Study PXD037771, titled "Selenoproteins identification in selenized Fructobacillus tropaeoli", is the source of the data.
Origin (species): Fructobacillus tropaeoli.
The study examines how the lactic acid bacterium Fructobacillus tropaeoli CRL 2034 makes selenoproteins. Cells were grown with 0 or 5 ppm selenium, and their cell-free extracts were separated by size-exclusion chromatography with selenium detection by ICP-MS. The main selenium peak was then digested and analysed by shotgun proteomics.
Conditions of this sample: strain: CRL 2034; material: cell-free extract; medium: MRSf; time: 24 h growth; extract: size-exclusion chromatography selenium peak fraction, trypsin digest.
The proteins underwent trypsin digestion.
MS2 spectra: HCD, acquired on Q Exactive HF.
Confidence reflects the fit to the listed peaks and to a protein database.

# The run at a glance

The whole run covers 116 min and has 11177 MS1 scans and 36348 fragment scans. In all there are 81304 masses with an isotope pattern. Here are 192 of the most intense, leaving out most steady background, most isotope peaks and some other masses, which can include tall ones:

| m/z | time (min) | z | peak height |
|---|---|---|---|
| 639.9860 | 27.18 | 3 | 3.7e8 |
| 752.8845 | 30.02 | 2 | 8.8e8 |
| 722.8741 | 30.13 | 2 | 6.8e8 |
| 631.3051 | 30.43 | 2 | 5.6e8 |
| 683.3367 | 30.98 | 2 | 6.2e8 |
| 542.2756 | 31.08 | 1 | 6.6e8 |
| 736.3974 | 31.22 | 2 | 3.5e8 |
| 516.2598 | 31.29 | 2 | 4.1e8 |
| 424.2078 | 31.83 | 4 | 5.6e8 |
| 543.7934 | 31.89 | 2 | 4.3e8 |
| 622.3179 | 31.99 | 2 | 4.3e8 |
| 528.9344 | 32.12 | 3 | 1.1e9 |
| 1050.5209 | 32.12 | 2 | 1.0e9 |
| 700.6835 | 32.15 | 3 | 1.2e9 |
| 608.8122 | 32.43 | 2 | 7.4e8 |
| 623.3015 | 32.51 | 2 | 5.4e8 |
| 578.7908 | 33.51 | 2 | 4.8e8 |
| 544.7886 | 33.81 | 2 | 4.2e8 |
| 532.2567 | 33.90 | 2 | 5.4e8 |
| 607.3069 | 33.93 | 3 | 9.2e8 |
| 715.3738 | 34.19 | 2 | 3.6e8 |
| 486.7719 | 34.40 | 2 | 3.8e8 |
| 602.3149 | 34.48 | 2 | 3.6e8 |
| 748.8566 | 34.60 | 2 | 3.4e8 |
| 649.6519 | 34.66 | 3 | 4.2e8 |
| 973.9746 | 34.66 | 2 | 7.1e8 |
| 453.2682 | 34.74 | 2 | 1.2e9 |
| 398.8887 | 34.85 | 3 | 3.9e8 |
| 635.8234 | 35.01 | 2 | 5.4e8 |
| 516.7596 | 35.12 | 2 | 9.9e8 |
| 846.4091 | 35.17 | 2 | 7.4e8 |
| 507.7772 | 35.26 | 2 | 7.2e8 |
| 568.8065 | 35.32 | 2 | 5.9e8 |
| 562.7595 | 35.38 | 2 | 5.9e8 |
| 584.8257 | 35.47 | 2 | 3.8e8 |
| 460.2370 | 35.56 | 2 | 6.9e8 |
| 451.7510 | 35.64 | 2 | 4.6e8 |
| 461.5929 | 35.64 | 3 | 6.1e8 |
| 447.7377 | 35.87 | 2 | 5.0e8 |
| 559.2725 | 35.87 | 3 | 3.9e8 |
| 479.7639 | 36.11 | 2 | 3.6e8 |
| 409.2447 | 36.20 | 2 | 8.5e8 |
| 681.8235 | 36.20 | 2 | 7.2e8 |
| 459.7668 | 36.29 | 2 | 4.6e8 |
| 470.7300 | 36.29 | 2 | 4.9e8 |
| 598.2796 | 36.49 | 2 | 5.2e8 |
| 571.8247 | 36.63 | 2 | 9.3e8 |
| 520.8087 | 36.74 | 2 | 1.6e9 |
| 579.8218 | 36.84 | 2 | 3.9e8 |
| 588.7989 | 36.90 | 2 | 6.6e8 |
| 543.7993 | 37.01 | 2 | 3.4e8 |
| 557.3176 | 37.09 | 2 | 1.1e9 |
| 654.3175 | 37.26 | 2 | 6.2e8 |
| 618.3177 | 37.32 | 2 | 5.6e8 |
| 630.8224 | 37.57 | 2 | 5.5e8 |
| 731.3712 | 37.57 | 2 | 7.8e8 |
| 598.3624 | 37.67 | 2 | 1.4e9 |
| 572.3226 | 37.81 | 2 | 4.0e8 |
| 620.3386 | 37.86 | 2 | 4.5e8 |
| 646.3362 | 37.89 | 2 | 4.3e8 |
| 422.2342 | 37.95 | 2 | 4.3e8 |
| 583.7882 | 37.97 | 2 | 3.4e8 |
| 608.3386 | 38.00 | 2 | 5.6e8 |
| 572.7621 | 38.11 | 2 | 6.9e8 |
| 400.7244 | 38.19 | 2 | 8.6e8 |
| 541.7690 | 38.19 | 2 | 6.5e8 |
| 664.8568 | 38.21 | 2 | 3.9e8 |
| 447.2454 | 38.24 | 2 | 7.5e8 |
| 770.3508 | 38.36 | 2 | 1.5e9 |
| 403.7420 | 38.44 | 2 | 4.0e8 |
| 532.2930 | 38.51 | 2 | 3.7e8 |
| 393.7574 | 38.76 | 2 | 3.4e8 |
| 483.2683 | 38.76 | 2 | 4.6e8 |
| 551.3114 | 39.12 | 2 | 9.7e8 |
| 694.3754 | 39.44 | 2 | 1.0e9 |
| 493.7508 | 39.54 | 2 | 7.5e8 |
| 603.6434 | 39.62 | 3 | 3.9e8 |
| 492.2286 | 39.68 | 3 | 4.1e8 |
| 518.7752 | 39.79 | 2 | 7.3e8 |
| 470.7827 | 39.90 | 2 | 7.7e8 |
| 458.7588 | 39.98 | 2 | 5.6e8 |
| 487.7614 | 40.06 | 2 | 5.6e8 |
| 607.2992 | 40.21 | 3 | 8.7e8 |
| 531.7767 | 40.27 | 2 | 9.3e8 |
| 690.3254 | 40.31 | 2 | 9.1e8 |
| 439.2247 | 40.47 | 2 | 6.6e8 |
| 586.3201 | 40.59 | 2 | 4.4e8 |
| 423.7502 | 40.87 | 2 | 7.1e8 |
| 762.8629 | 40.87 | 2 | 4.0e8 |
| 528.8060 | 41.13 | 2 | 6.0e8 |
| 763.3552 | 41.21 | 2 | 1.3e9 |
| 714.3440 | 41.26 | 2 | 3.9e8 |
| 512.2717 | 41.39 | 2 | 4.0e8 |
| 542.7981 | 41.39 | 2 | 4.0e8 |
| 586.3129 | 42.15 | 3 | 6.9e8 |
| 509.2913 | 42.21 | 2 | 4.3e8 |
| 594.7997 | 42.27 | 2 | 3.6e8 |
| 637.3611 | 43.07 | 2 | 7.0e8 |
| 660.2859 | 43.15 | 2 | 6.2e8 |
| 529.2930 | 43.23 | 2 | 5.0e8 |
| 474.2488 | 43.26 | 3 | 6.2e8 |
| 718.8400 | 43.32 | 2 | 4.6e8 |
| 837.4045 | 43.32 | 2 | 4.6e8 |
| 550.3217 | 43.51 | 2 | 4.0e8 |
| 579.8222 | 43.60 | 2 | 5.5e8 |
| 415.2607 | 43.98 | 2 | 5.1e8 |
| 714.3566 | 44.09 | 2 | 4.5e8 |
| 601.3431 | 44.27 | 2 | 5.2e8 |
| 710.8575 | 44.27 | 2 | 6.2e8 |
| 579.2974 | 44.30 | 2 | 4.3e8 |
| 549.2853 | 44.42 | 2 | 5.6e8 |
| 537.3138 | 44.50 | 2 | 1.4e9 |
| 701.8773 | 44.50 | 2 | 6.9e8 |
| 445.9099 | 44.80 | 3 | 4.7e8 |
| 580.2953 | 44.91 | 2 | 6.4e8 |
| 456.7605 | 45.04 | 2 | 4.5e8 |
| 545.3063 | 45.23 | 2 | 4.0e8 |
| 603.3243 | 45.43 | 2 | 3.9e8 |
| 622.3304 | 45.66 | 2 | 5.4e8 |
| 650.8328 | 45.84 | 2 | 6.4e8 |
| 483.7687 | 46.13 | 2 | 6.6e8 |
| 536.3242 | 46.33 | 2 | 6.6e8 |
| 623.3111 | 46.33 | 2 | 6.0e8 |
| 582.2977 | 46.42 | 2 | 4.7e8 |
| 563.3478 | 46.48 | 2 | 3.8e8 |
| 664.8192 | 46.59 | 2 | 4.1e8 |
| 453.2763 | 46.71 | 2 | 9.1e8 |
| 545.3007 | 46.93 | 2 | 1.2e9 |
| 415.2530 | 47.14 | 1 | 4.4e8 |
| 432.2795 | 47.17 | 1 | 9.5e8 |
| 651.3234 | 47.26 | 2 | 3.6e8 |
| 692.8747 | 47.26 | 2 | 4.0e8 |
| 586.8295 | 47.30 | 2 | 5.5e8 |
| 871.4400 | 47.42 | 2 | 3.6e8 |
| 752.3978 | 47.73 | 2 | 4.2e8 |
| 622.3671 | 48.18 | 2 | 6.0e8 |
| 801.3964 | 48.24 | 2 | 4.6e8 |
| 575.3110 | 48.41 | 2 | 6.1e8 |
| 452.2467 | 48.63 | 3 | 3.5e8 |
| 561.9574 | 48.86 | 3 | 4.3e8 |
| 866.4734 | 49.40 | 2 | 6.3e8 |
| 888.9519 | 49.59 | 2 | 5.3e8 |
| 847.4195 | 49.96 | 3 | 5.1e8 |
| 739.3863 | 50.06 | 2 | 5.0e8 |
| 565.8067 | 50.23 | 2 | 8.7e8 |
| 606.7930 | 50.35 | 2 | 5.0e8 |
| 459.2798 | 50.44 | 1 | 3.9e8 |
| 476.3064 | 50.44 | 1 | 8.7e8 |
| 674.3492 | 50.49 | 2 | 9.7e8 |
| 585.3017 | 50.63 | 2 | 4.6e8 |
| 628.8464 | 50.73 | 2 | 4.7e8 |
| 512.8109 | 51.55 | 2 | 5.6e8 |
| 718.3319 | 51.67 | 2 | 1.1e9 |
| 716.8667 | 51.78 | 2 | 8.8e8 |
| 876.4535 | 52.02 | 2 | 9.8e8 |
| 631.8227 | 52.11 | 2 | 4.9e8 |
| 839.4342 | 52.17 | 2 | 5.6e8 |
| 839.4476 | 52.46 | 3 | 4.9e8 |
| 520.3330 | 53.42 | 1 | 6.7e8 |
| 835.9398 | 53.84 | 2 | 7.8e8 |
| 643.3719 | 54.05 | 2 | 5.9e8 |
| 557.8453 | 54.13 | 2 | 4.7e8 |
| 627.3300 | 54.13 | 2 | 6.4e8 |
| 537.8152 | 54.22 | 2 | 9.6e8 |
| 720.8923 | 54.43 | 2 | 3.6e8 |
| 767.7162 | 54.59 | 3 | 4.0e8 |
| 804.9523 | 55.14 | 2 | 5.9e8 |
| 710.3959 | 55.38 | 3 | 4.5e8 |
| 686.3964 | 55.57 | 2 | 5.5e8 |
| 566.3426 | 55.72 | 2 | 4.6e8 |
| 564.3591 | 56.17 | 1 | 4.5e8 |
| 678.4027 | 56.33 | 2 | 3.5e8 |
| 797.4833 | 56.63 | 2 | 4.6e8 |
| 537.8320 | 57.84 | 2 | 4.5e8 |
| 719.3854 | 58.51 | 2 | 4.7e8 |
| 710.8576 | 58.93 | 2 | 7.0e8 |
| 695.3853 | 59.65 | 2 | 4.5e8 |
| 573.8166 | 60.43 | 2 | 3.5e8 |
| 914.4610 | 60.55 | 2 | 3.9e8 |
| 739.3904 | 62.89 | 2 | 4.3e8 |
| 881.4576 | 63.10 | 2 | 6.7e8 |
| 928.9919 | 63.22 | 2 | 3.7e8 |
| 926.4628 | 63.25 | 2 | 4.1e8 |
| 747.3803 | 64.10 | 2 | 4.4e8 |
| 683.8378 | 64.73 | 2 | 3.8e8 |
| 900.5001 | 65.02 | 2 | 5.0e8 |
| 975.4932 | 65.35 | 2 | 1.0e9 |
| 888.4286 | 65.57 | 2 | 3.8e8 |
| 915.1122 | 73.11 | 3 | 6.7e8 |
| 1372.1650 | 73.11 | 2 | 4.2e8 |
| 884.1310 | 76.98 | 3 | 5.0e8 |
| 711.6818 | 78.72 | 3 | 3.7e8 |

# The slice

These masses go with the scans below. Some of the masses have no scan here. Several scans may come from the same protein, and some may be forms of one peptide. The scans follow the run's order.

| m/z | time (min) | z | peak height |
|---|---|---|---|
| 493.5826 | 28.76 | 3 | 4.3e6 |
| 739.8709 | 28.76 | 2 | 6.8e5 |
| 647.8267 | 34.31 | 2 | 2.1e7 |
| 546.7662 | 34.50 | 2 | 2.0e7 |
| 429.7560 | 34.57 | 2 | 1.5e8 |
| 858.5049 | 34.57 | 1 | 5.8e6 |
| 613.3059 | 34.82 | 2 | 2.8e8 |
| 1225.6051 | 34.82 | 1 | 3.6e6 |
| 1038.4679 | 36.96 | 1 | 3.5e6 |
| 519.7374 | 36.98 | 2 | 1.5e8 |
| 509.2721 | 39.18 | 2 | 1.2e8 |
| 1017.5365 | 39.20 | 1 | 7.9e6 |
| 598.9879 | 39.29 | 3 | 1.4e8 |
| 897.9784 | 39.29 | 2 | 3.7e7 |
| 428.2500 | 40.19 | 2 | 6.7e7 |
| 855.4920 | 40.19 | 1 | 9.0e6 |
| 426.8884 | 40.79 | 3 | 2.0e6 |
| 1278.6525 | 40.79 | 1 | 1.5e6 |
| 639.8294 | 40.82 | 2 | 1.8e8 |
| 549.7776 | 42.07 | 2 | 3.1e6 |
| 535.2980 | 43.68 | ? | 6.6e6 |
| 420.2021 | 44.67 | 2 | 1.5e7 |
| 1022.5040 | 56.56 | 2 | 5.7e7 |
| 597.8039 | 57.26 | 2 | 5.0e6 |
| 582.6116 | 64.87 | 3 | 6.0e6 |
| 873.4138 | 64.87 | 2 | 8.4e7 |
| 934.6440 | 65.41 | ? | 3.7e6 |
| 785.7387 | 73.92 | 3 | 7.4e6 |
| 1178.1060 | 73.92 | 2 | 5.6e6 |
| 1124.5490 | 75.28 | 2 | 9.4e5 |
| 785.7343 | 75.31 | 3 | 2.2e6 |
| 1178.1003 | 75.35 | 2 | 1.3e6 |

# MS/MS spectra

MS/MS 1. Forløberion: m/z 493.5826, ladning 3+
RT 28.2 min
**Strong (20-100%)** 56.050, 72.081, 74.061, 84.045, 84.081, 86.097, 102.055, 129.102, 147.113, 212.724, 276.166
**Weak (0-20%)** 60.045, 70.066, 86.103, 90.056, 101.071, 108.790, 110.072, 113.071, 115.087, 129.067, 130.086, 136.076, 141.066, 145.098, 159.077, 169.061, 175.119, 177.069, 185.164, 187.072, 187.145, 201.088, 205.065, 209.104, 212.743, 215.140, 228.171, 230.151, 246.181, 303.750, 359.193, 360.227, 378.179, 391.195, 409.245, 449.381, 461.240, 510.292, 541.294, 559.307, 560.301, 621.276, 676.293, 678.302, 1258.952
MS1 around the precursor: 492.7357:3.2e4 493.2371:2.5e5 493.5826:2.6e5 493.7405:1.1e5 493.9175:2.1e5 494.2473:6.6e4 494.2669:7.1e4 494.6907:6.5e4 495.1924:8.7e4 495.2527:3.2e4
First choice: TKEVTIEGETDTR (prob. 99%)
From: DNA-directed RNA polymerase subunit beta' (rpoC, A0A3F3H2A3)
Ions assigned: {"175.12": "y_1", "276.17": "y_2", "391.20": "y_3", "621.28": "y_5", "678.30": "y_6", "230.15": "b_2", "359.19": "b_3", "559.31": "b_5", "541.29": "b_5-H2O", "74.06": "a_1", "72.08": "immonium V", "84.05": "immonium E-H2O", "84.08": "immonium K-NH3", "86.10": "immonium L/I", "102.06": "immonium E"}

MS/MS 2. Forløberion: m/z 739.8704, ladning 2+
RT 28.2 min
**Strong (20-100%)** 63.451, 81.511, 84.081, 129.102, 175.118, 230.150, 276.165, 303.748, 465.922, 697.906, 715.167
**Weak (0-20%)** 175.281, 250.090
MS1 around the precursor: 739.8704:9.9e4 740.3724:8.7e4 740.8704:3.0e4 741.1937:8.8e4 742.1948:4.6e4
Same neutral mass as scan 1, at another charge and at about the same time. Shared peaks include scan 1's b_2, y_1 and y_2.
First choice: TKEVTIEGETDTR (prob. 90%)
From: DNA-directed RNA polymerase subunit beta' (rpoC, A0A3F3H2A3)
Ions assigned: {"175.12": "y_1", "276.17": "y_2", "230.15": "b_2", "84.08": "immonium K-NH3"}

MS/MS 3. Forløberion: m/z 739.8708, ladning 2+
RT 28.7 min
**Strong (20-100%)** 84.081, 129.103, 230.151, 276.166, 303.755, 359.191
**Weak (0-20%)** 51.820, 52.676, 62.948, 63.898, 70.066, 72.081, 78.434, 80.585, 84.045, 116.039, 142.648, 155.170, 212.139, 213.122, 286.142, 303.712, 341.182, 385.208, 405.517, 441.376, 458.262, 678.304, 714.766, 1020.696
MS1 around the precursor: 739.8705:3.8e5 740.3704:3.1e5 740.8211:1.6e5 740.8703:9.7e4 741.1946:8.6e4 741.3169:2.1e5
Same neutral mass as scan 1, at another charge. Recurring here: that scan's b_2, b_3, y_2 and y_6.
First choice: TKEVTIEGETDTR (prob. 90%)
From: DNA-directed RNA polymerase subunit beta' (rpoC, A0A3F3H2A3)
Ions assigned: {"276.17": "y_2", "678.30": "y_6", "230.15": "b_2", "359.19": "b_3", "458.26": "b_4", "212.14": "b_2-H2O", "213.12": "b_2-NH3", "341.18": "b_3-H2O", "72.08": "immonium V", "84.05": "immonium E-H2O", "84.08": "immonium K-NH3"}

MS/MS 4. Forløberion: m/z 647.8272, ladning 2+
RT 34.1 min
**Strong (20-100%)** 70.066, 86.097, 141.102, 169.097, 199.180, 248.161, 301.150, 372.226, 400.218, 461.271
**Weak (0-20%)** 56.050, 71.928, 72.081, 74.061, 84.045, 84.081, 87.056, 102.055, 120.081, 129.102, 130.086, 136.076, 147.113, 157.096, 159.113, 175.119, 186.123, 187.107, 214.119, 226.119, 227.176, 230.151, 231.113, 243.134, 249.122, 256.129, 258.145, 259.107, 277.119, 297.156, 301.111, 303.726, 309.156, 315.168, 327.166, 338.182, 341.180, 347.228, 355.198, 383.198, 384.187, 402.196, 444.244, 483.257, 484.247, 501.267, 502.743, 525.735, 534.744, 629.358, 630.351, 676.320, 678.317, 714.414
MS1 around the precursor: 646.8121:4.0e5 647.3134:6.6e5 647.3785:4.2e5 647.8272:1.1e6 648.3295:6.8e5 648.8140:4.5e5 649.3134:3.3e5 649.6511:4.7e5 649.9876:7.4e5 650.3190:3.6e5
First choice: IIPAGTGM(+15.99)AEYR (prob. 85%)
From: DNA-directed RNA polymerase subunit beta' (rpoC, A0A3F3H2A3)
Ions assigned: {"175.12": "y_1", "338.18": "y_2", "534.74": "y_10^2", "227.18": "b_2", "678.32": "y_6-CH4SO", "502.74": "y_10-CH4SO^2", "525.74": "y_10-H2O^2", "199.18": "a_2", "226.12": "int. PAG", "327.17": "int. PAGT", "384.19": "int. PAGTG", "70.07": "immonium P", "74.06": "immonium T", "84.05": "immonium E-H2O", "86.10": "immonium L/I", "102.06": "immonium E", "136.08": "immonium Y"}

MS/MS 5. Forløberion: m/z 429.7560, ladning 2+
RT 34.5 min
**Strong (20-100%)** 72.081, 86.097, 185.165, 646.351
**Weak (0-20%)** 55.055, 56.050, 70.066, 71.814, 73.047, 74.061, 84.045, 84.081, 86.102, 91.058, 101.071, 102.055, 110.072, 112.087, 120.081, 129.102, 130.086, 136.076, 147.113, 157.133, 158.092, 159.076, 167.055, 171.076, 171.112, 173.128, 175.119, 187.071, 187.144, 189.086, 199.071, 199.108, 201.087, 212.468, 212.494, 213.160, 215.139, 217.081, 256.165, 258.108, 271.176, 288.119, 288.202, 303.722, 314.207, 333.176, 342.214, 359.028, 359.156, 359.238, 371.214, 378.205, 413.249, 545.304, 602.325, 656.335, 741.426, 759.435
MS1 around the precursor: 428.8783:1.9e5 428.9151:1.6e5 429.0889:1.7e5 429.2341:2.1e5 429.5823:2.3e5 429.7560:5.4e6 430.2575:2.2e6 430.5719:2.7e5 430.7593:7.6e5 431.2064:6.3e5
First choice: VLTDAAIR (prob. 99%)
From: DNA-directed RNA polymerase subunit beta' (rpoC, A0A3F3H2A3)
Ions assigned: {"175.12": "y_1", "288.20": "y_2", "359.24": "y_3", "545.30": "y_5", "646.35": "y_6", "759.44": "y_7", "213.16": "b_2", "314.21": "b_3", "158.09": "y_1-NH3", "271.18": "y_2-NH3", "342.21": "y_3-NH3", "413.25": "y_4-NH3", "741.43": "y_7-H2O", "371.21": "y_7-H2O^2", "185.17": "a_2", "159.08": "int. DA-CO", "187.07": "int. DA", "187.14": "int. LT-CO", "189.09": "int. TD-CO", "199.07": "int. TD-H2O", "215.14": "int. LT", "217.08": "int. TD", "256.17": "int. AAI", "258.11": "int. DAA", "288.12": "int. TDA", "359.16": "int. TDAA", "72.08": "immonium V", "74.06": "immonium T", "86.10": "immonium L/I", "112.09": "immonium R-NH3"}

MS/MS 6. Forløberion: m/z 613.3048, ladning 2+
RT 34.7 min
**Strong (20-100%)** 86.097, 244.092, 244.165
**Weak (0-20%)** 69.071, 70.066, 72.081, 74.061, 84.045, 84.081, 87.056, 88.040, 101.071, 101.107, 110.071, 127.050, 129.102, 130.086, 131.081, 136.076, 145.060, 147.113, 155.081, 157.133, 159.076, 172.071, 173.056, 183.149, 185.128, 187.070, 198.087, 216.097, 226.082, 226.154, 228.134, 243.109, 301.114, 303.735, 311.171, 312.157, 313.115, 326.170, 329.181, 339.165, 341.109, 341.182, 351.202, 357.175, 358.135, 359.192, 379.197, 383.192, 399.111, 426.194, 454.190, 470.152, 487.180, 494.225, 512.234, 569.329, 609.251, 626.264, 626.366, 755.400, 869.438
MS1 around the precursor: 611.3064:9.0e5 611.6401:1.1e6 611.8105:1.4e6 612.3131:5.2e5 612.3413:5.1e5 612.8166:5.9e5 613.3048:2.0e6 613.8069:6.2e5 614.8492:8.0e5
First choice: GDAINEGPIDPK (prob. 99%)
From: DNA-directed RNA polymerase subunit beta' (rpoC, A0A3F3H2A3)
Ions assigned: {"147.11": "y_1", "244.17": "y_2", "359.19": "y_3", "569.33": "y_5", "869.44": "y_8", "173.06": "b_2", "244.09": "b_3", "357.18": "b_4", "129.10": "y_1-H2O", "130.09": "y_1-NH3", "226.15": "y_2-H2O", "341.18": "y_3-H2O", "226.08": "b_3-H2O", "339.17": "b_4-H2O", "454.19": "b_5-NH3", "145.06": "a_2", "216.10": "a_3", "329.18": "a_4", "155.08": "int. GP", "157.13": "int. AI-CO", "159.08": "int. DA-CO", "185.13": "int. AI", "187.07": "int. DA", "228.13": "int. IN", "301.11": "int. NEG", "326.17": "int. PID", "383.19": "int. GPID", "70.07": "immonium P", "84.05": "immonium E-H2O", "84.08": "immonium K-NH3", "86.10": "immonium L/I", "87.06": "immonium N", "88.04": "immonium D", "101.11": "immonium K"}

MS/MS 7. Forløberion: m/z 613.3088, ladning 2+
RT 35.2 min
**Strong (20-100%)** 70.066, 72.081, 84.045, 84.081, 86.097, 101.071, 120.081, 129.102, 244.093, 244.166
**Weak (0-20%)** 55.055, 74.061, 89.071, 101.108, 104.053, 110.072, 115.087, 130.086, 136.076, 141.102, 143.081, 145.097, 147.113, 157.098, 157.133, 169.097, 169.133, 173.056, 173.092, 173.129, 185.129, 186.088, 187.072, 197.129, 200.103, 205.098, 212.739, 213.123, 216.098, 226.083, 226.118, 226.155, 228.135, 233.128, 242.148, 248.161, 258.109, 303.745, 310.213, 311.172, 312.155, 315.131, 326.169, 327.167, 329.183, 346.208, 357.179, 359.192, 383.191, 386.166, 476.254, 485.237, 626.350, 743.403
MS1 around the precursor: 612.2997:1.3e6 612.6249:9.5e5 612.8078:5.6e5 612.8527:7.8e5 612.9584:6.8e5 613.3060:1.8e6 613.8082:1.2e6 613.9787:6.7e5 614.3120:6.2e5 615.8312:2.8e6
The same precursor as scan 6 and at about the same time. Shared peaks include that scan's b_2, b_3, b_4, y_1, y_2 and y_3.
First choice: GDAINEGPIDPK (prob. 99%)
From: DNA-directed RNA polymerase subunit beta' (rpoC, A0A3F3H2A3)
Ions assigned: {"147.11": "y_1", "244.17": "y_2", "359.19": "y_3", "626.35": "y_6", "173.06": "b_2", "244.09": "b_3", "357.18": "b_4", "129.10": "y_1-H2O", "130.09": "y_1-NH3", "226.16": "y_2-H2O", "226.08": "b_3-H2O", "216.10": "a_3", "329.18": "a_4", "326.17": "int. PID", "383.19": "int. GPID", "70.07": "immonium P", "84.05": "immonium E-H2O", "84.08": "immonium K-NH3", "86.10": "immonium L/I", "101.11": "immonium K"}

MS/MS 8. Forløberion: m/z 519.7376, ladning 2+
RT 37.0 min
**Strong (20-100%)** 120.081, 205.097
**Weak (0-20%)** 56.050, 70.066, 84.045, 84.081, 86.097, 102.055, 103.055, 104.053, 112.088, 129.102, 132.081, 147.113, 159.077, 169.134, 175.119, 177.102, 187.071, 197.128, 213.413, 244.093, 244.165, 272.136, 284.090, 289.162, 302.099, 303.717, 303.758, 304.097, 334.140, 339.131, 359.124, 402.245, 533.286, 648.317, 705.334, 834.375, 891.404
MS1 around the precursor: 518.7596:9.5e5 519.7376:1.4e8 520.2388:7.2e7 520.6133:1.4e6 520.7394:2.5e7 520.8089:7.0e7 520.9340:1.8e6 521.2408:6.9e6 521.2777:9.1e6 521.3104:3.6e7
First choice: FGEGDMINR (prob. 99%)
From: DNA-directed RNA polymerase subunit beta' (rpoC, A0A3F3H2A3)
Ions assigned: {"175.12": "y_1", "289.16": "y_2", "402.25": "y_3", "533.29": "y_4", "648.32": "y_5", "705.33": "y_6", "834.38": "y_7", "891.40": "y_8", "205.10": "b_2", "334.14": "b_3", "272.14": "y_2-NH3", "177.10": "a_2", "159.08": "int. GE-CO", "187.07": "int. GE", "244.09": "int. GEG", "284.09": "int. EGD-H2O", "302.10": "int. EGD", "304.10": "int. GDM", "84.05": "immonium E-H2O", "86.10": "immonium L/I", "102.06": "immonium E", "104.05": "immonium M", "112.09": "immonium R-NH3", "120.08": "immonium F"}

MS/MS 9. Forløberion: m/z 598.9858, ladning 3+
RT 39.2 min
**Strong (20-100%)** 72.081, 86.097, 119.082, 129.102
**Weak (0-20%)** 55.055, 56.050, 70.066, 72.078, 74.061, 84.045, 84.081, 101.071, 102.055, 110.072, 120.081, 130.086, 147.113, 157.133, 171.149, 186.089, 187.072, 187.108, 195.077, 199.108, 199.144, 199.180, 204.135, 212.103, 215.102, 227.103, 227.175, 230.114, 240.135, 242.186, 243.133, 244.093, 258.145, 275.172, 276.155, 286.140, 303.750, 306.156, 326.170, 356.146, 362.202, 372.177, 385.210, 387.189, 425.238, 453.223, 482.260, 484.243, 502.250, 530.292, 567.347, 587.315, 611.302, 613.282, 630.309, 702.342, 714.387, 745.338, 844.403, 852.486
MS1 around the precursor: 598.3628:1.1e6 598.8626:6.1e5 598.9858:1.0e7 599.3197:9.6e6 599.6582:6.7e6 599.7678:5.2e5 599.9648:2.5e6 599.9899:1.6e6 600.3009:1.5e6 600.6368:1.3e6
First choice: IKPEVVGEVVDQPEEK (prob. 99%)
From: DNA-directed RNA polymerase subunit beta' (rpoC, A0A3F3H2A3)
Ions assigned: {"147.11": "y_1", "74.06": "y_1^2", "276.16": "y_2", "502.25": "y_4", "630.31": "y_5", "745.34": "y_6", "844.40": "y_7", "242.19": "b_2", "567.35": "b_5", "852.49": "b_8", "129.10": "y_1-H2O", "130.09": "y_1-NH3", "258.15": "y_2-H2O", "387.19": "y_3-H2O", "484.24": "y_4-H2O", "613.28": "y_5-NH3", "275.17": "b_5-H2O^2", "171.15": "int. VV-CO", "187.07": "int. GE", "187.11": "int. VD-CO", "199.11": "int. PE-CO", "199.14": "int. VV", "215.10": "int. VD", "227.10": "int. PE", "244.09": "int. DQ", "286.14": "int. VGE", "326.17": "int. PEV", "356.15": "int. PEE", "385.21": "int. EVVG", "425.24": "int. PEVV", "482.26": "int. PEVVG", "611.30": "int. PEVVGE", "70.07": "immonium P", "72.08": "immonium V", "84.05": "immonium E-H2O", "84.08": "immonium K-NH3", "86.10": "immonium L/I", "101.07": "immonium Q", "102.06": "immonium E"}

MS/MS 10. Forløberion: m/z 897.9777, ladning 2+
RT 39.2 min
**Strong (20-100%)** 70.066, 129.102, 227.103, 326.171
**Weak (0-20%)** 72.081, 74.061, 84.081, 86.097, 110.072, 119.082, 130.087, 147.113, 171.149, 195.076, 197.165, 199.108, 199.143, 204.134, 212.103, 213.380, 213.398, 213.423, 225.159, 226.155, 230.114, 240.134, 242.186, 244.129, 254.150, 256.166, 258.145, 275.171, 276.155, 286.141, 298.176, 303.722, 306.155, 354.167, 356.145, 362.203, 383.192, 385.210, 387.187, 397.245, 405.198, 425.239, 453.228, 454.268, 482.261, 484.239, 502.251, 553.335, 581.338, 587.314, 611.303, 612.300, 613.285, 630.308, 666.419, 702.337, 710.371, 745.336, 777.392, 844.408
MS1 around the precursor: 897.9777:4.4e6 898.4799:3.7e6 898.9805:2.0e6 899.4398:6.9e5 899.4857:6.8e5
Same neutral mass as scan 9, at another charge and at about the same time. Recurring here: scan 9's b_2, y_1, y_2, y_4, y_5, y_6 and y_7.
First choice: IKPEVVGEVVDQPEEK (prob. 99%)
From: DNA-directed RNA polymerase subunit beta' (rpoC, A0A3F3H2A3)
Ions assigned: {"147.11": "y_1", "276.16": "y_2", "405.20": "y_3", "502.25": "y_4", "630.31": "y_5", "745.34": "y_6", "844.41": "y_7", "777.39": "y_14^2", "242.19": "b_2", "666.42": "b_6", "129.10": "y_1-H2O", "130.09": "y_1-NH3", "258.15": "y_2-H2O", "387.19": "y_3-H2O", "484.24": "y_4-H2O", "612.30": "y_5-H2O", "613.29": "y_5-NH3", "225.16": "b_2-NH3", "256.17": "int. VVG", "286.14": "int. VGE", "326.17": "int. PEV", "356.15": "int. PEE", "385.21": "int. EVVG", "425.24": "int. PEVV", "454.27": "int. KPEV", "482.26": "int. PEVVG", "611.30": "int. PEVVGE", "70.07": "immonium P", "72.08": "immonium V", "84.08": "immonium K-NH3", "86.10": "immonium L/I"}

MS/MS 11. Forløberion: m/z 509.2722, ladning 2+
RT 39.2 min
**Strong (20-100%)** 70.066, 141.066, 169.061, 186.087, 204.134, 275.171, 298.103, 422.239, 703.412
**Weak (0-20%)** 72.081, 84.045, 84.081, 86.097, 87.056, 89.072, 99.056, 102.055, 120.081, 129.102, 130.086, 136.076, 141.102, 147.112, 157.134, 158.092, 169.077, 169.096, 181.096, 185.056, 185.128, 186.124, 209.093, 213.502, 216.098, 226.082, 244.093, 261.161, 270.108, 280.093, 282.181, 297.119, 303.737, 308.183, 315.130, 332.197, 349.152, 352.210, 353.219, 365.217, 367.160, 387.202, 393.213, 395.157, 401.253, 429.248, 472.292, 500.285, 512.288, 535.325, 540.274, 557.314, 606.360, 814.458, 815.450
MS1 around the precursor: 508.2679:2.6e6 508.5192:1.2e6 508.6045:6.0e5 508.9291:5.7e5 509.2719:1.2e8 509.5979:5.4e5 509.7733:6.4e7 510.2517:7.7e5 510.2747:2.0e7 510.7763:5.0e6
First choice: ANEPALFAGK (prob. 99%)
From: DNA-directed RNA polymerase subunit beta' (rpoC, A0A3F3H2A3)
Ions assigned: {"147.11": "y_1", "204.13": "y_2", "275.17": "y_3", "422.24": "y_4", "535.33": "y_5", "606.36": "y_6", "703.41": "y_7", "352.21": "y_7^2", "186.09": "b_2", "315.13": "b_3", "129.10": "y_1-H2O", "130.09": "y_1-NH3", "186.12": "y_2-H2O", "169.06": "b_2-NH3", "297.12": "b_3-H2O", "298.10": "b_3-NH3", "395.16": "b_4-NH3", "158.09": "a_2", "141.10": "int. PA-CO", "157.13": "int. AL-CO", "169.10": "int. PA", "185.13": "int. AL", "216.10": "int. NE-CO", "226.08": "int. NE-H2O", "244.09": "int. NE", "261.16": "int. LF", "282.18": "int. PAL", "332.20": "int. ALF", "429.25": "int. PALF", "500.29": "int. PALFA", "70.07": "immonium P", "84.05": "immonium E-H2O", "84.08": "immonium K-NH3", "86.10": "immonium L/I", "87.06": "immonium N", "102.06": "immonium E", "120.08": "immonium F"}

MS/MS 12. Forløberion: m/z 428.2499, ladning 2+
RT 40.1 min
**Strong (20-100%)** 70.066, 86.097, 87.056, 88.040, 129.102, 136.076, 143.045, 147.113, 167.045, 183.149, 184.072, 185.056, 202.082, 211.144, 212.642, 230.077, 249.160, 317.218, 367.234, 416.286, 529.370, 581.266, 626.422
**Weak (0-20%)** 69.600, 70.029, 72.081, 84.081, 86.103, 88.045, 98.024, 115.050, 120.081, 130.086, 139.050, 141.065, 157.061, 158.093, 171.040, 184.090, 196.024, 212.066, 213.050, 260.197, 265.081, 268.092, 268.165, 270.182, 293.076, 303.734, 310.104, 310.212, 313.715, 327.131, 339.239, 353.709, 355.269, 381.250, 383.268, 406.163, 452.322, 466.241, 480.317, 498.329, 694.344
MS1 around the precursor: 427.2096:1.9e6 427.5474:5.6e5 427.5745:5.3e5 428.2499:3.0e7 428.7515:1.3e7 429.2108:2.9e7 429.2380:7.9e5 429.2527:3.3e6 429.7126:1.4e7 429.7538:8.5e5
First choice: NDPLVGLK (prob. 99%)
From: DNA-directed RNA polymerase subunit beta' (rpoC, A0A3F3H2A3)
Ions assigned: {"147.11": "y_1", "260.20": "y_2", "317.22": "y_3", "416.29": "y_4", "529.37": "y_5", "626.42": "y_6", "313.72": "y_6^2", "230.08": "b_2", "327.13": "b_3", "129.10": "y_1-H2O", "130.09": "y_1-NH3", "212.07": "b_2-H2O", "213.05": "b_2-NH3", "310.10": "b_3-NH3", "87.06": "a_1", "202.08": "a_2", "183.15": "int. PL-CO", "211.14": "int. PL", "270.18": "int. LVG", "310.21": "int. PLV", "367.23": "int. PLVG", "383.27": "int. LVGL", "480.32": "int. PLVGL", "70.07": "immonium P", "72.08": "immonium V", "84.08": "immonium K-NH3", "86.10": "immonium L/I", "88.04": "immonium D"}

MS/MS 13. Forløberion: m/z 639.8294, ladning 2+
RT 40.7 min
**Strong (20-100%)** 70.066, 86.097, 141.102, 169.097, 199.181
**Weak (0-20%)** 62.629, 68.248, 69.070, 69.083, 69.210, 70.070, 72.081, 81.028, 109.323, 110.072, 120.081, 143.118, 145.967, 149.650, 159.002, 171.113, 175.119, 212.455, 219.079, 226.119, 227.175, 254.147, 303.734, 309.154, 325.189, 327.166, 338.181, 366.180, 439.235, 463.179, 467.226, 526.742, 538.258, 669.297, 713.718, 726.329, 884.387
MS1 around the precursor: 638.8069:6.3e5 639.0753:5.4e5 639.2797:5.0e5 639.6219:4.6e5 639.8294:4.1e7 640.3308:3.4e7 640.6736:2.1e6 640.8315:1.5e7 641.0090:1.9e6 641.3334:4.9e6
Against scan 4, the neutral mass is about 16.00 Da lighter. Shared peaks include scan 4's b_2, y_1 and y_2. Moved by the same mass, divided by the ion's charge: scan 4's y_10^2 to 526.74.
First choice: IIPAGTGMAEYR (prob. 99%)
From: DNA-directed RNA polymerase subunit beta' (rpoC, A0A3F3H2A3)
Ions assigned: {"175.12": "y_1", "338.18": "y_2", "467.23": "y_3", "538.26": "y_4", "669.30": "y_5", "726.33": "y_6", "884.39": "y_8", "526.74": "y_10^2", "227.18": "b_2", "199.18": "a_2", "141.10": "int. PA-CO", "169.10": "int. PA", "226.12": "int. PAG", "327.17": "int. PAGT", "70.07": "immonium P", "86.10": "immonium L/I"}

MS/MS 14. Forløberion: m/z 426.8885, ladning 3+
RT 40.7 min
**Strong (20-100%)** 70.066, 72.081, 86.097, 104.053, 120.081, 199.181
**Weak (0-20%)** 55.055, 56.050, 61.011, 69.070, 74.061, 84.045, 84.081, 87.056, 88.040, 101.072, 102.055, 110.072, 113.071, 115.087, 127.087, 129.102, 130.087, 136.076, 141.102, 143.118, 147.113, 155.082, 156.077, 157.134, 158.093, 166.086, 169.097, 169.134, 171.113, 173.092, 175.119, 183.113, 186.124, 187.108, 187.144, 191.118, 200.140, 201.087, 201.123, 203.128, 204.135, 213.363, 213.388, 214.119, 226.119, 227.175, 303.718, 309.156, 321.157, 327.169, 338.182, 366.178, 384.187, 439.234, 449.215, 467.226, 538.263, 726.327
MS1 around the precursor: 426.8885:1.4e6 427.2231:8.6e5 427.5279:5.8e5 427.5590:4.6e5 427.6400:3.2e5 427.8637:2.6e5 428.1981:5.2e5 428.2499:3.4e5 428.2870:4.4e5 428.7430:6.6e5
The same neutral mass as scan 13, at another charge and at about the same time. Shared peaks include scan 13's b_2, y_1, y_2, y_3, y_4 and y_6.
First choice: IIPAGTGMAEYR (prob. 99%)
From: DNA-directed RNA polymerase subunit beta' (rpoC, A0A3F3H2A3)
Ions assigned: {"175.12": "y_1", "338.18": "y_2", "467.23": "y_3", "538.26": "y_4", "726.33": "y_6", "227.18": "b_2", "158.09": "y_1-NH3", "321.16": "y_2-NH3", "449.22": "y_3-H2O", "199.18": "a_2", "141.10": "int. PA-CO", "169.10": "int. PA", "173.09": "int. AE-CO", "201.09": "int. AE", "226.12": "int. PAG", "327.17": "int. PAGT", "384.19": "int. PAGTG", "70.07": "immonium P", "74.06": "immonium T", "84.05": "immonium E-H2O", "86.10": "immonium L/I", "102.06": "immonium E", "104.05": "immonium M", "136.08": "immonium Y"}

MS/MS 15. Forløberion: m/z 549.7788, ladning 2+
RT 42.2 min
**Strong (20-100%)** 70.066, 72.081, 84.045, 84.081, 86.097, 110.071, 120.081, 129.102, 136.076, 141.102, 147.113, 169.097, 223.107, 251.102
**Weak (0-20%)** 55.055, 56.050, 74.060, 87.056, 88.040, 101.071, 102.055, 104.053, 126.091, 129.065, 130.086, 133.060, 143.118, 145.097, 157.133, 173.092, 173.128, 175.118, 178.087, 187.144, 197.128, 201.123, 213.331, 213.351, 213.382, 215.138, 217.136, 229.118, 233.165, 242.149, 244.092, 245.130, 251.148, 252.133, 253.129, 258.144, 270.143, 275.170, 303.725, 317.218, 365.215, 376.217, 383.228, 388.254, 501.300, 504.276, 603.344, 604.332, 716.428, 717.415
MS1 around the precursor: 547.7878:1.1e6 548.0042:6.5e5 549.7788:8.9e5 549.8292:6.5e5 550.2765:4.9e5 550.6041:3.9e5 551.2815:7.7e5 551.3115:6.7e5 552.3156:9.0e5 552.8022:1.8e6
First choice: SYMLSEIQK (prob. 85%)
From: DNA-directed RNA polymerase subunit beta' (rpoC, A0A3F3H2A3)
Ions assigned: {"147.11": "y_1", "275.17": "y_2", "388.25": "y_3", "604.33": "y_5", "717.42": "y_6", "251.10": "b_2", "129.10": "y_1-H2O", "130.09": "y_1-NH3", "258.14": "y_2-NH3", "223.11": "a_2", "84.05": "immonium E-H2O", "84.08": "immonium K-NH3", "86.10": "immonium L/I", "101.07": "immonium Q", "102.06": "immonium E", "104.05": "immonium M", "136.08": "immonium Y"}

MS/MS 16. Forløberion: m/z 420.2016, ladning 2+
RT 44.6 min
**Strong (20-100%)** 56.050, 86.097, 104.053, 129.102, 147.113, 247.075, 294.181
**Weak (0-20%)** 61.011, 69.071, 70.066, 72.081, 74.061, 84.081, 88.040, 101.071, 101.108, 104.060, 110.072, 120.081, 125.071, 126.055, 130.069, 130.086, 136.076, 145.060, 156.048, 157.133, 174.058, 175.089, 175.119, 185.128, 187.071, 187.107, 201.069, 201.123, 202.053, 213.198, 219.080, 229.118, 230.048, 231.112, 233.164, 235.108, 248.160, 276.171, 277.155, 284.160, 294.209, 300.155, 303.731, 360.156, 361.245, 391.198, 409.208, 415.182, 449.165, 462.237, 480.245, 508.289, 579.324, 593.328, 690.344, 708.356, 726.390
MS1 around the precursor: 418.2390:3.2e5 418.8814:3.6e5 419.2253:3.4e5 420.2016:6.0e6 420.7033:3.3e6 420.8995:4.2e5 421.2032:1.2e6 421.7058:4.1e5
First choice: MDIADFK (prob. 99%)
From: DNA-directed RNA polymerase subunit beta' (rpoC, A0A3F3H2A3)
Ions assigned: {"147.11": "y_1", "294.18": "y_2", "409.21": "y_3", "480.25": "y_4", "593.33": "y_5", "708.36": "y_6", "247.08": "b_2", "360.16": "b_3", "129.10": "y_1-H2O", "130.09": "y_1-NH3", "276.17": "y_2-H2O", "277.16": "y_2-NH3", "391.20": "y_3-H2O", "462.24": "y_4-H2O", "690.34": "y_6-H2O", "219.08": "a_2", "157.13": "int. IA-CO", "185.13": "int. IA", "187.07": "int. AD", "201.12": "int. DI-CO", "229.12": "int. DI", "300.16": "int. DIA", "415.18": "int. DIAD", "84.08": "immonium K-NH3", "86.10": "immonium L/I", "88.04": "immonium D", "101.11": "immonium K", "104.05": "immonium M", "120.08": "immonium F"}

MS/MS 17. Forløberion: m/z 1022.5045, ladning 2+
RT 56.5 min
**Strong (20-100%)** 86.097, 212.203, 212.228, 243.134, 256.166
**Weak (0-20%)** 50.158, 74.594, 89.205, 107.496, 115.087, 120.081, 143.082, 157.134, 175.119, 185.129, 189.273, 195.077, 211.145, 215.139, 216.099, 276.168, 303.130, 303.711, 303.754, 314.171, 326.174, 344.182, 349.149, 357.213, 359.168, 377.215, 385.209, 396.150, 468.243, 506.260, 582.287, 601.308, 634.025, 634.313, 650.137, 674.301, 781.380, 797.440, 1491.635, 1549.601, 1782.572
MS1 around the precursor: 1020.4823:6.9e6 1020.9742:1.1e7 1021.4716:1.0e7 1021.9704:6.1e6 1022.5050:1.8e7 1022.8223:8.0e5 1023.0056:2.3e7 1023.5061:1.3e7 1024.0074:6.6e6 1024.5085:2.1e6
First choice: AALETNSFLSAASFQETTR (prob. 99%)
From: DNA-directed RNA polymerase subunit beta' (rpoC, A0A3F3H2A3)
Ions assigned: {"175.12": "y_1", "276.17": "y_2", "377.22": "y_3", "506.26": "y_4", "634.31": "y_5", "781.38": "y_6", "143.08": "b_2", "256.17": "b_3", "385.21": "b_4", "468.24": "b_5-H2O", "582.29": "b_6-H2O", "115.09": "a_2", "357.21": "a_4", "157.13": "int. AL-CO", "185.13": "int. AL", "215.14": "int. LE-CO", "216.10": "int. TN", "243.13": "int. LE", "303.13": "int. TNS", "314.17": "int. ALE", "326.17": "int. LET-H2O", "344.18": "int. LET", "349.15": "int. NSF", "86.10": "immonium L/I", "120.08": "immonium F"}

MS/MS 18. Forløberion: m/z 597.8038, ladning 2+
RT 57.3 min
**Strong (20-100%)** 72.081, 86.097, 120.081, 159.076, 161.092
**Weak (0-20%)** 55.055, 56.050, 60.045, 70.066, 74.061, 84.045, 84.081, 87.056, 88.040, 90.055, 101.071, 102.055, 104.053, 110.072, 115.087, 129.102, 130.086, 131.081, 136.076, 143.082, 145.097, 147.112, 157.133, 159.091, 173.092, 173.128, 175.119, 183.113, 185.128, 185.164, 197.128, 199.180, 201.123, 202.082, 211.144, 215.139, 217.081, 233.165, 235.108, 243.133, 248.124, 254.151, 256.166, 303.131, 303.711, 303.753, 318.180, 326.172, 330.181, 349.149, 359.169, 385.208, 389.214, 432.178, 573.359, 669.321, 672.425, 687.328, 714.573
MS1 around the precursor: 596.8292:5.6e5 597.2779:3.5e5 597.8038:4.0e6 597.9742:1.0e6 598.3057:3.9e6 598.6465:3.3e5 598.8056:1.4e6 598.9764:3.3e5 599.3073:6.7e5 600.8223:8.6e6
Against scan 17, the neutral mass is about 849.40 Da lighter. The peaks in common include scan 17's b_2, b_3 and b_4.
First choice: AALETNSFLSAA (prob. 99%)
From: DNA-directed RNA polymerase subunit beta' (rpoC, A0A3F3H2A3)
Ions assigned: {"90.06": "y_1", "161.09": "y_2", "248.12": "y_3", "143.08": "b_2", "256.17": "b_3", "385.21": "b_4", "687.33": "b_7", "669.32": "b_7-H2O", "115.09": "a_2", "131.08": "int. SA-CO", "157.13": "int. AL-CO", "159.08": "int. SA", "173.13": "int. LS-CO", "183.11": "int. LS-H2O", "185.13": "int. AL", "201.12": "int. LS", "202.08": "int. NS", "215.14": "int. LE-CO", "235.11": "int. SF", "243.13": "int. LE", "303.13": "int. TNS", "349.15": "int. NSF", "60.05": "immonium S", "74.06": "immonium T", "84.05": "immonium E-H2O", "86.10": "immonium L/I", "87.06": "immonium N", "102.06": "immonium E", "120.08": "immonium F"}

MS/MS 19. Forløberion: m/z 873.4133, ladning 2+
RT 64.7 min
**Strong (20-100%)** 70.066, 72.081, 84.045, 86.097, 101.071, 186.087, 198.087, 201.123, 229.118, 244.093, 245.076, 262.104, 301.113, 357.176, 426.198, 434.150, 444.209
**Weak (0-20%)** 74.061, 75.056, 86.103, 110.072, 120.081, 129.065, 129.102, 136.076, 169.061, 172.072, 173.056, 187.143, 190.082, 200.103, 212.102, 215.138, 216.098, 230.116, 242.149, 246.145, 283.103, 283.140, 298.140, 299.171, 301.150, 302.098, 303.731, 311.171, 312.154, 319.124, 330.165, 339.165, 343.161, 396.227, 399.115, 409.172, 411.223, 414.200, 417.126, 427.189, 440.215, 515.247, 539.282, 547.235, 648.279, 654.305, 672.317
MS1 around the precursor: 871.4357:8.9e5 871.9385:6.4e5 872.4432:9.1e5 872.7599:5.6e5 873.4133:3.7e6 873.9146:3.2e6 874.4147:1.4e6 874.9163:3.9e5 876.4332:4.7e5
First choice: DIQSLDQVAQTIDGQD (prob. 99%)
From: DNA-directed RNA polymerase subunit beta' (rpoC, A0A3F3H2A3)
Ions assigned: {"262.10": "y_2", "319.12": "y_3", "434.15": "y_4", "547.24": "y_5", "648.28": "y_6", "229.12": "b_2", "357.18": "b_3", "444.21": "b_4", "672.32": "b_6", "244.09": "y_2-H2O", "245.08": "y_2-NH3", "301.11": "y_3-H2O", "302.10": "y_3-NH3", "417.13": "y_4-NH3", "339.17": "b_3-H2O", "426.20": "b_4-H2O", "539.28": "b_5-H2O", "654.31": "b_6-H2O", "201.12": "a_2", "173.06": "int. DG", "186.09": "int. GQ", "187.14": "int. TI-CO", "198.09": "int. QS-H2O", "200.10": "int. AQ", "215.14": "int. TI", "216.10": "int. QS", "242.15": "int. IQ", "283.14": "int. AQT-H2O", "299.17": "int. QVA", "301.15": "int. AQT", "312.15": "int. TID-H2O", "330.17": "int. TID", "343.16": "int. DQV", "414.20": "int. DQVA", "72.08": "immonium V", "74.06": "immonium T", "84.05": "immonium Q-NH3", "86.10": "immonium L/I", "101.07": "immonium Q"}

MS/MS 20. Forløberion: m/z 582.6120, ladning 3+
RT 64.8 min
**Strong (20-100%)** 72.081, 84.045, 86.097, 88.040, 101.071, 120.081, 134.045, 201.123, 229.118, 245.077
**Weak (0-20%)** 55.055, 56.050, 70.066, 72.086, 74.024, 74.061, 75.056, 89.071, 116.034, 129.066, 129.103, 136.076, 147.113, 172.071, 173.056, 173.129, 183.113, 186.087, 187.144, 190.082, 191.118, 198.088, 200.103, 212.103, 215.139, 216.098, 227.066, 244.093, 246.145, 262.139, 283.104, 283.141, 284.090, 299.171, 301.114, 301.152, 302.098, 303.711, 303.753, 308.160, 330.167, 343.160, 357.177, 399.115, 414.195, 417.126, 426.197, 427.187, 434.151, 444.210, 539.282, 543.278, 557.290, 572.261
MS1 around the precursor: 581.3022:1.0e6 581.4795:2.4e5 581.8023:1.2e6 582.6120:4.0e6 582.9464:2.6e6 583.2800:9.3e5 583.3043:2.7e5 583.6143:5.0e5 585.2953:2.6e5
Same neutral mass as scan 19, at another charge and at about the same time. Recurring here: scan 19's b_2, b_3, b_4 and y_4.
First choice: DIQSLDQVAQTIDGQD (prob. 90%)
From: DNA-directed RNA polymerase subunit beta' (rpoC, A0A3F3H2A3)
Ions assigned: {"134.05": "y_1", "434.15": "y_4", "229.12": "b_2", "357.18": "b_3", "444.21": "b_4", "557.29": "b_5", "116.03": "y_1-H2O", "244.09": "y_2-H2O", "245.08": "y_2-NH3", "301.11": "y_3-H2O", "302.10": "y_3-NH3", "417.13": "y_4-NH3", "426.20": "b_4-H2O", "539.28": "b_5-H2O", "88.04": "a_1", "201.12": "a_2", "173.06": "int. DG", "186.09": "int. GQ", "187.14": "int. TI-CO", "198.09": "int. QS-H2O", "200.10": "int. AQ", "215.14": "int. TI", "216.10": "int. QS", "283.14": "int. AQT-H2O", "299.17": "int. QVA", "301.15": "int. AQT", "330.17": "int. TID", "343.16": "int. DQV", "72.08": "immonium V", "74.06": "immonium T", "84.05": "immonium Q-NH3", "86.10": "immonium L/I", "101.07": "immonium Q"}

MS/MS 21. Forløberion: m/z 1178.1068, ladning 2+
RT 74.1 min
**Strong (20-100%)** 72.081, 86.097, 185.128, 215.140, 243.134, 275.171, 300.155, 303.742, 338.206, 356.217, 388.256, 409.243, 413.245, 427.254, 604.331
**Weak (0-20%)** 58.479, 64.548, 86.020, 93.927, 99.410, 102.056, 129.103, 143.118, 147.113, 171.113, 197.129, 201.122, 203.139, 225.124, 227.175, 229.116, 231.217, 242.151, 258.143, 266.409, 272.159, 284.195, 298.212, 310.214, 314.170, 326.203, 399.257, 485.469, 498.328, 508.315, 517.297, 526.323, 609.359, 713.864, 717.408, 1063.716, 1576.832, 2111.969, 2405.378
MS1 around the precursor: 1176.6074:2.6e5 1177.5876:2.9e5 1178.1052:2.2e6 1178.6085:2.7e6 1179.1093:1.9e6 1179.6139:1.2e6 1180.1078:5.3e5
Compared with scan 15, the neutral mass is about 1256.66 Da heavier. The peaks in common include scan 15's y_1, y_2, y_3, y_5 and y_6.
First choice: ELLAVTDTLTAESYMLSEIQK (prob. 99%)
From: DNA-directed RNA polymerase subunit beta' (rpoC, A0A3F3H2A3)
Ions assigned: {"147.11": "y_1", "275.17": "y_2", "388.26": "y_3", "517.30": "y_4", "604.33": "y_5", "717.41": "y_6", "243.13": "b_2", "356.22": "b_3", "427.25": "b_4", "526.32": "b_5", "129.10": "y_1-H2O", "258.14": "y_2-NH3", "225.12": "b_2-H2O", "338.21": "b_3-H2O", "409.24": "b_4-H2O", "508.32": "b_5-H2O", "609.36": "b_6-H2O", "102.06": "a_1", "215.14": "a_2", "399.26": "a_4", "498.33": "a_5", "143.12": "int. AV-CO", "171.11": "int. AV", "185.13": "int. LA", "201.12": "int. VT", "227.18": "int. LL", "242.15": "int. IQ", "272.16": "int. AVT", "284.20": "int. LAV", "298.21": "int. LLA", "72.08": "immonium V", "86.10": "immonium L/I"}

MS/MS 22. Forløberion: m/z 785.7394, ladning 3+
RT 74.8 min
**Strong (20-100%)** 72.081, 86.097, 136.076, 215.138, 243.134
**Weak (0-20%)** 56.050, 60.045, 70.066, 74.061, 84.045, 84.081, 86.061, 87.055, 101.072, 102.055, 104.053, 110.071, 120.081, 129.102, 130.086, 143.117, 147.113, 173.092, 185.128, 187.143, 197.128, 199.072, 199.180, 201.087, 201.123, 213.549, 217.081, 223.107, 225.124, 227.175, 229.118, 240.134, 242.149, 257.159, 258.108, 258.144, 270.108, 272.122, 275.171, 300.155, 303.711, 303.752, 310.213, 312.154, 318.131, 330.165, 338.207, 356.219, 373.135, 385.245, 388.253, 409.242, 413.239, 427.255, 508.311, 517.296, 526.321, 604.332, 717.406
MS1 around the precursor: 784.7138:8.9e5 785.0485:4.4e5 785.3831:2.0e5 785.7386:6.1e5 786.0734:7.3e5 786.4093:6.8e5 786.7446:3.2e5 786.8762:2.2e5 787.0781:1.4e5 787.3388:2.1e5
Same neutral mass as scan 21, in a different charge state. Shared peaks include scan 21's b_4, b_5, y_1, y_2, y_3, y_4, y_5 and y_6.
First choice: ELLAVTDTLTAESYMLSEIQK (prob. 99%)
From: DNA-directed RNA polymerase subunit beta' (rpoC, A0A3F3H2A3)
Ions assigned: {"147.11": "y_1", "74.06": "y_1^2", "275.17": "y_2", "388.25": "y_3", "517.30": "y_4", "604.33": "y_5", "717.41": "y_6", "243.13": "b_2", "356.22": "b_3", "427.26": "b_4", "526.32": "b_5", "129.10": "y_1-H2O", "130.09": "y_1-NH3", "257.16": "y_2-H2O", "258.14": "y_2-NH3", "225.12": "b_2-H2O", "338.21": "b_3-H2O", "409.24": "b_4-H2O", "508.31": "b_5-H2O", "102.06": "a_1", "215.14": "a_2", "173.09": "int. TA", "185.13": "int. LA", "199.07": "int. TD-H2O", "199.18": "int. LL-CO", "201.09": "int. AE", "201.12": "int. VT", "217.08": "int. TD", "227.18": "int. LL", "242.15": "int. IQ", "312.15": "int. DTL-H2O", "318.13": "int. TDT", "330.17": "int. DTL", "385.25": "int. LAVT", "60.05": "immonium S", "72.08": "immonium V", "84.05": "immonium E-H2O", "84.08": "immonium K-NH3", "86.10": "immonium L/I", "101.07": "immonium Q", "104.05": "immonium M", "136.08": "immonium Y"}

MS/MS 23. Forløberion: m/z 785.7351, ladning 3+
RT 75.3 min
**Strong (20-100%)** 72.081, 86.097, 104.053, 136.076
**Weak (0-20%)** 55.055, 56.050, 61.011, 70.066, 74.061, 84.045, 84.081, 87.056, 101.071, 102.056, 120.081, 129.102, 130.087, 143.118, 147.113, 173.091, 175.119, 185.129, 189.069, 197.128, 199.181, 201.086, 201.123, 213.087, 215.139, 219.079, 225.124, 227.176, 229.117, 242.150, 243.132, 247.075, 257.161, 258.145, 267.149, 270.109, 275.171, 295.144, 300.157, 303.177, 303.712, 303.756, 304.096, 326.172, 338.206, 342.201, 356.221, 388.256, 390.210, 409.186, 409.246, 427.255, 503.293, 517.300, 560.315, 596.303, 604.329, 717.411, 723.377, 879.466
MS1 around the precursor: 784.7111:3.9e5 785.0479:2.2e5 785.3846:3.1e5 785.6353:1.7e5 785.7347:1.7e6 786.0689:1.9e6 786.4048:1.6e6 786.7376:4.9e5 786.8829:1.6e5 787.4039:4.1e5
Same precursor as scan 22 and at about the same time. The peaks in common include scan 22's b_4, y_1, y_1^2, y_2, y_3, y_4, y_5 and y_6.
First choice: ELLAVTDTLTAESYMLSEIQK (prob. 90%)
From: DNA-directed RNA polymerase subunit beta' (rpoC, A0A3F3H2A3)
Ions assigned: {"147.11": "y_1", "74.06": "y_1^2", "275.17": "y_2", "388.26": "y_3", "517.30": "y_4", "604.33": "y_5", "717.41": "y_6", "243.13": "b_2", "356.22": "b_3", "427.26": "b_4", "129.10": "y_1-H2O", "130.09": "y_1-NH3", "257.16": "y_2-H2O", "258.15": "y_2-NH3", "225.12": "b_2-H2O", "338.21": "b_3-H2O", "409.25": "b_4-H2O", "102.06": "a_1", "215.14": "a_2", "173.09": "int. TA", "185.13": "int. LA", "199.18": "int. LL-CO", "201.09": "int. AE", "201.12": "int. VT", "227.18": "int. LL", "242.15": "int. IQ", "72.08": "immonium V", "84.05": "immonium E-H2O", "84.08": "immonium K-NH3", "86.10": "immonium L/I", "101.07": "immonium Q", "104.05": "immonium M", "136.08": "immonium Y"}

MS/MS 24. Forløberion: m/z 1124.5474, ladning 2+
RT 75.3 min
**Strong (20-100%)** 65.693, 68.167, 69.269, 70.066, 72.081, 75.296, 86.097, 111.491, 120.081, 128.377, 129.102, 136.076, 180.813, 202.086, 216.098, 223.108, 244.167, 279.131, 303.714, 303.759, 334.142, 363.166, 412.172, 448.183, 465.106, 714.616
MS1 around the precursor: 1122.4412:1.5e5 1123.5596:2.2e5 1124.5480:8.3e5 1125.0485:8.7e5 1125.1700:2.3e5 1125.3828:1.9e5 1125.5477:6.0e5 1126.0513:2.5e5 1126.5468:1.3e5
First choice: not identified

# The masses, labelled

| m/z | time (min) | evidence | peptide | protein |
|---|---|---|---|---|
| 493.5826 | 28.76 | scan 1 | TKEVTIEGETDTR | rpoC |
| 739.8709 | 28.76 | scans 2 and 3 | TKEVTIEGETDTR | rpoC |
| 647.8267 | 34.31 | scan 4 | IIPAGTGM(+15.99)AEYR | rpoC |
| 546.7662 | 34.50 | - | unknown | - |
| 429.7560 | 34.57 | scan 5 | VLTDAAIR | rpoC |
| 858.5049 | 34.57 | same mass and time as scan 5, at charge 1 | VLTDAAIR | rpoC |
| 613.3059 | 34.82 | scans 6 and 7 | GDAINEGPIDPK | rpoC |
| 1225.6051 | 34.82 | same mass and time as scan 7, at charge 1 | GDAINEGPIDPK | rpoC |
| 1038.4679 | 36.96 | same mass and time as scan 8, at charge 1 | FGEGDMINR | rpoC |
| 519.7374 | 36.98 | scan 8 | FGEGDMINR | rpoC |
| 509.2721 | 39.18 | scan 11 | ANEPALFAGK | rpoC |
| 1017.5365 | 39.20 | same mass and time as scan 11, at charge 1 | ANEPALFAGK | rpoC |
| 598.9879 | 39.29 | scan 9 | IKPEVVGEVVDQPEEK | rpoC |
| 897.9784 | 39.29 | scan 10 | IKPEVVGEVVDQPEEK | rpoC |
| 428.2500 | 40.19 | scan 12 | NDPLVGLK | rpoC |
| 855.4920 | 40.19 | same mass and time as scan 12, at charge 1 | NDPLVGLK | rpoC |
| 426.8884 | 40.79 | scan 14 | IIPAGTGMAEYR | rpoC |
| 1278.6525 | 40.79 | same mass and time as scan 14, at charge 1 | IIPAGTGMAEYR | rpoC |
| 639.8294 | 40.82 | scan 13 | IIPAGTGMAEYR | rpoC |
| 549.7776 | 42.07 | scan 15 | SYMLSEIQK | rpoC |
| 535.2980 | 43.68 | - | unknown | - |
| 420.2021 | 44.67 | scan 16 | MDIADFK | rpoC |
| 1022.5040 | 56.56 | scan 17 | AALETNSFLSAASFQETTR | rpoC |
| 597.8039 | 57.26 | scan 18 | AALETNSFLSAA | rpoC |
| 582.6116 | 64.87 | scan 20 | DIQSLDQVAQTIDGQD | rpoC |
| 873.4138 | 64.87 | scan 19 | DIQSLDQVAQTIDGQD | rpoC |
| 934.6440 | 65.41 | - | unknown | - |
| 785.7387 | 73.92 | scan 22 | ELLAVTDTLTAESYMLSEIQK | rpoC |
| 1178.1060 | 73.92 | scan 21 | ELLAVTDTLTAESYMLSEIQK | rpoC |
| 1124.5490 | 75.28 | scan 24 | unknown | - |
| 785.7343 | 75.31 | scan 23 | ELLAVTDTLTAESYMLSEIQK | rpoC |
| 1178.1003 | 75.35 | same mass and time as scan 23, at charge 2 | ELLAVTDTLTAESYMLSEIQK | rpoC |

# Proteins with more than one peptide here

- Scans 1, 2, 3, 4, 5, 6, 7, 8, 9, 10, 11, 12, 13, 14, 15, 16, 17, 18, 19, 20, 21, 22 and 23: 14 peptides of DNA-directed RNA polymerase subunit beta' (rpoC, A0A3F3H2A3). These scans cover residues 991-1003, 1015-1056, 1097-1103, 1105-1114, 1129-1155, 1158-1165, 1173-1184 and 1186-1217 of its 1217 residues.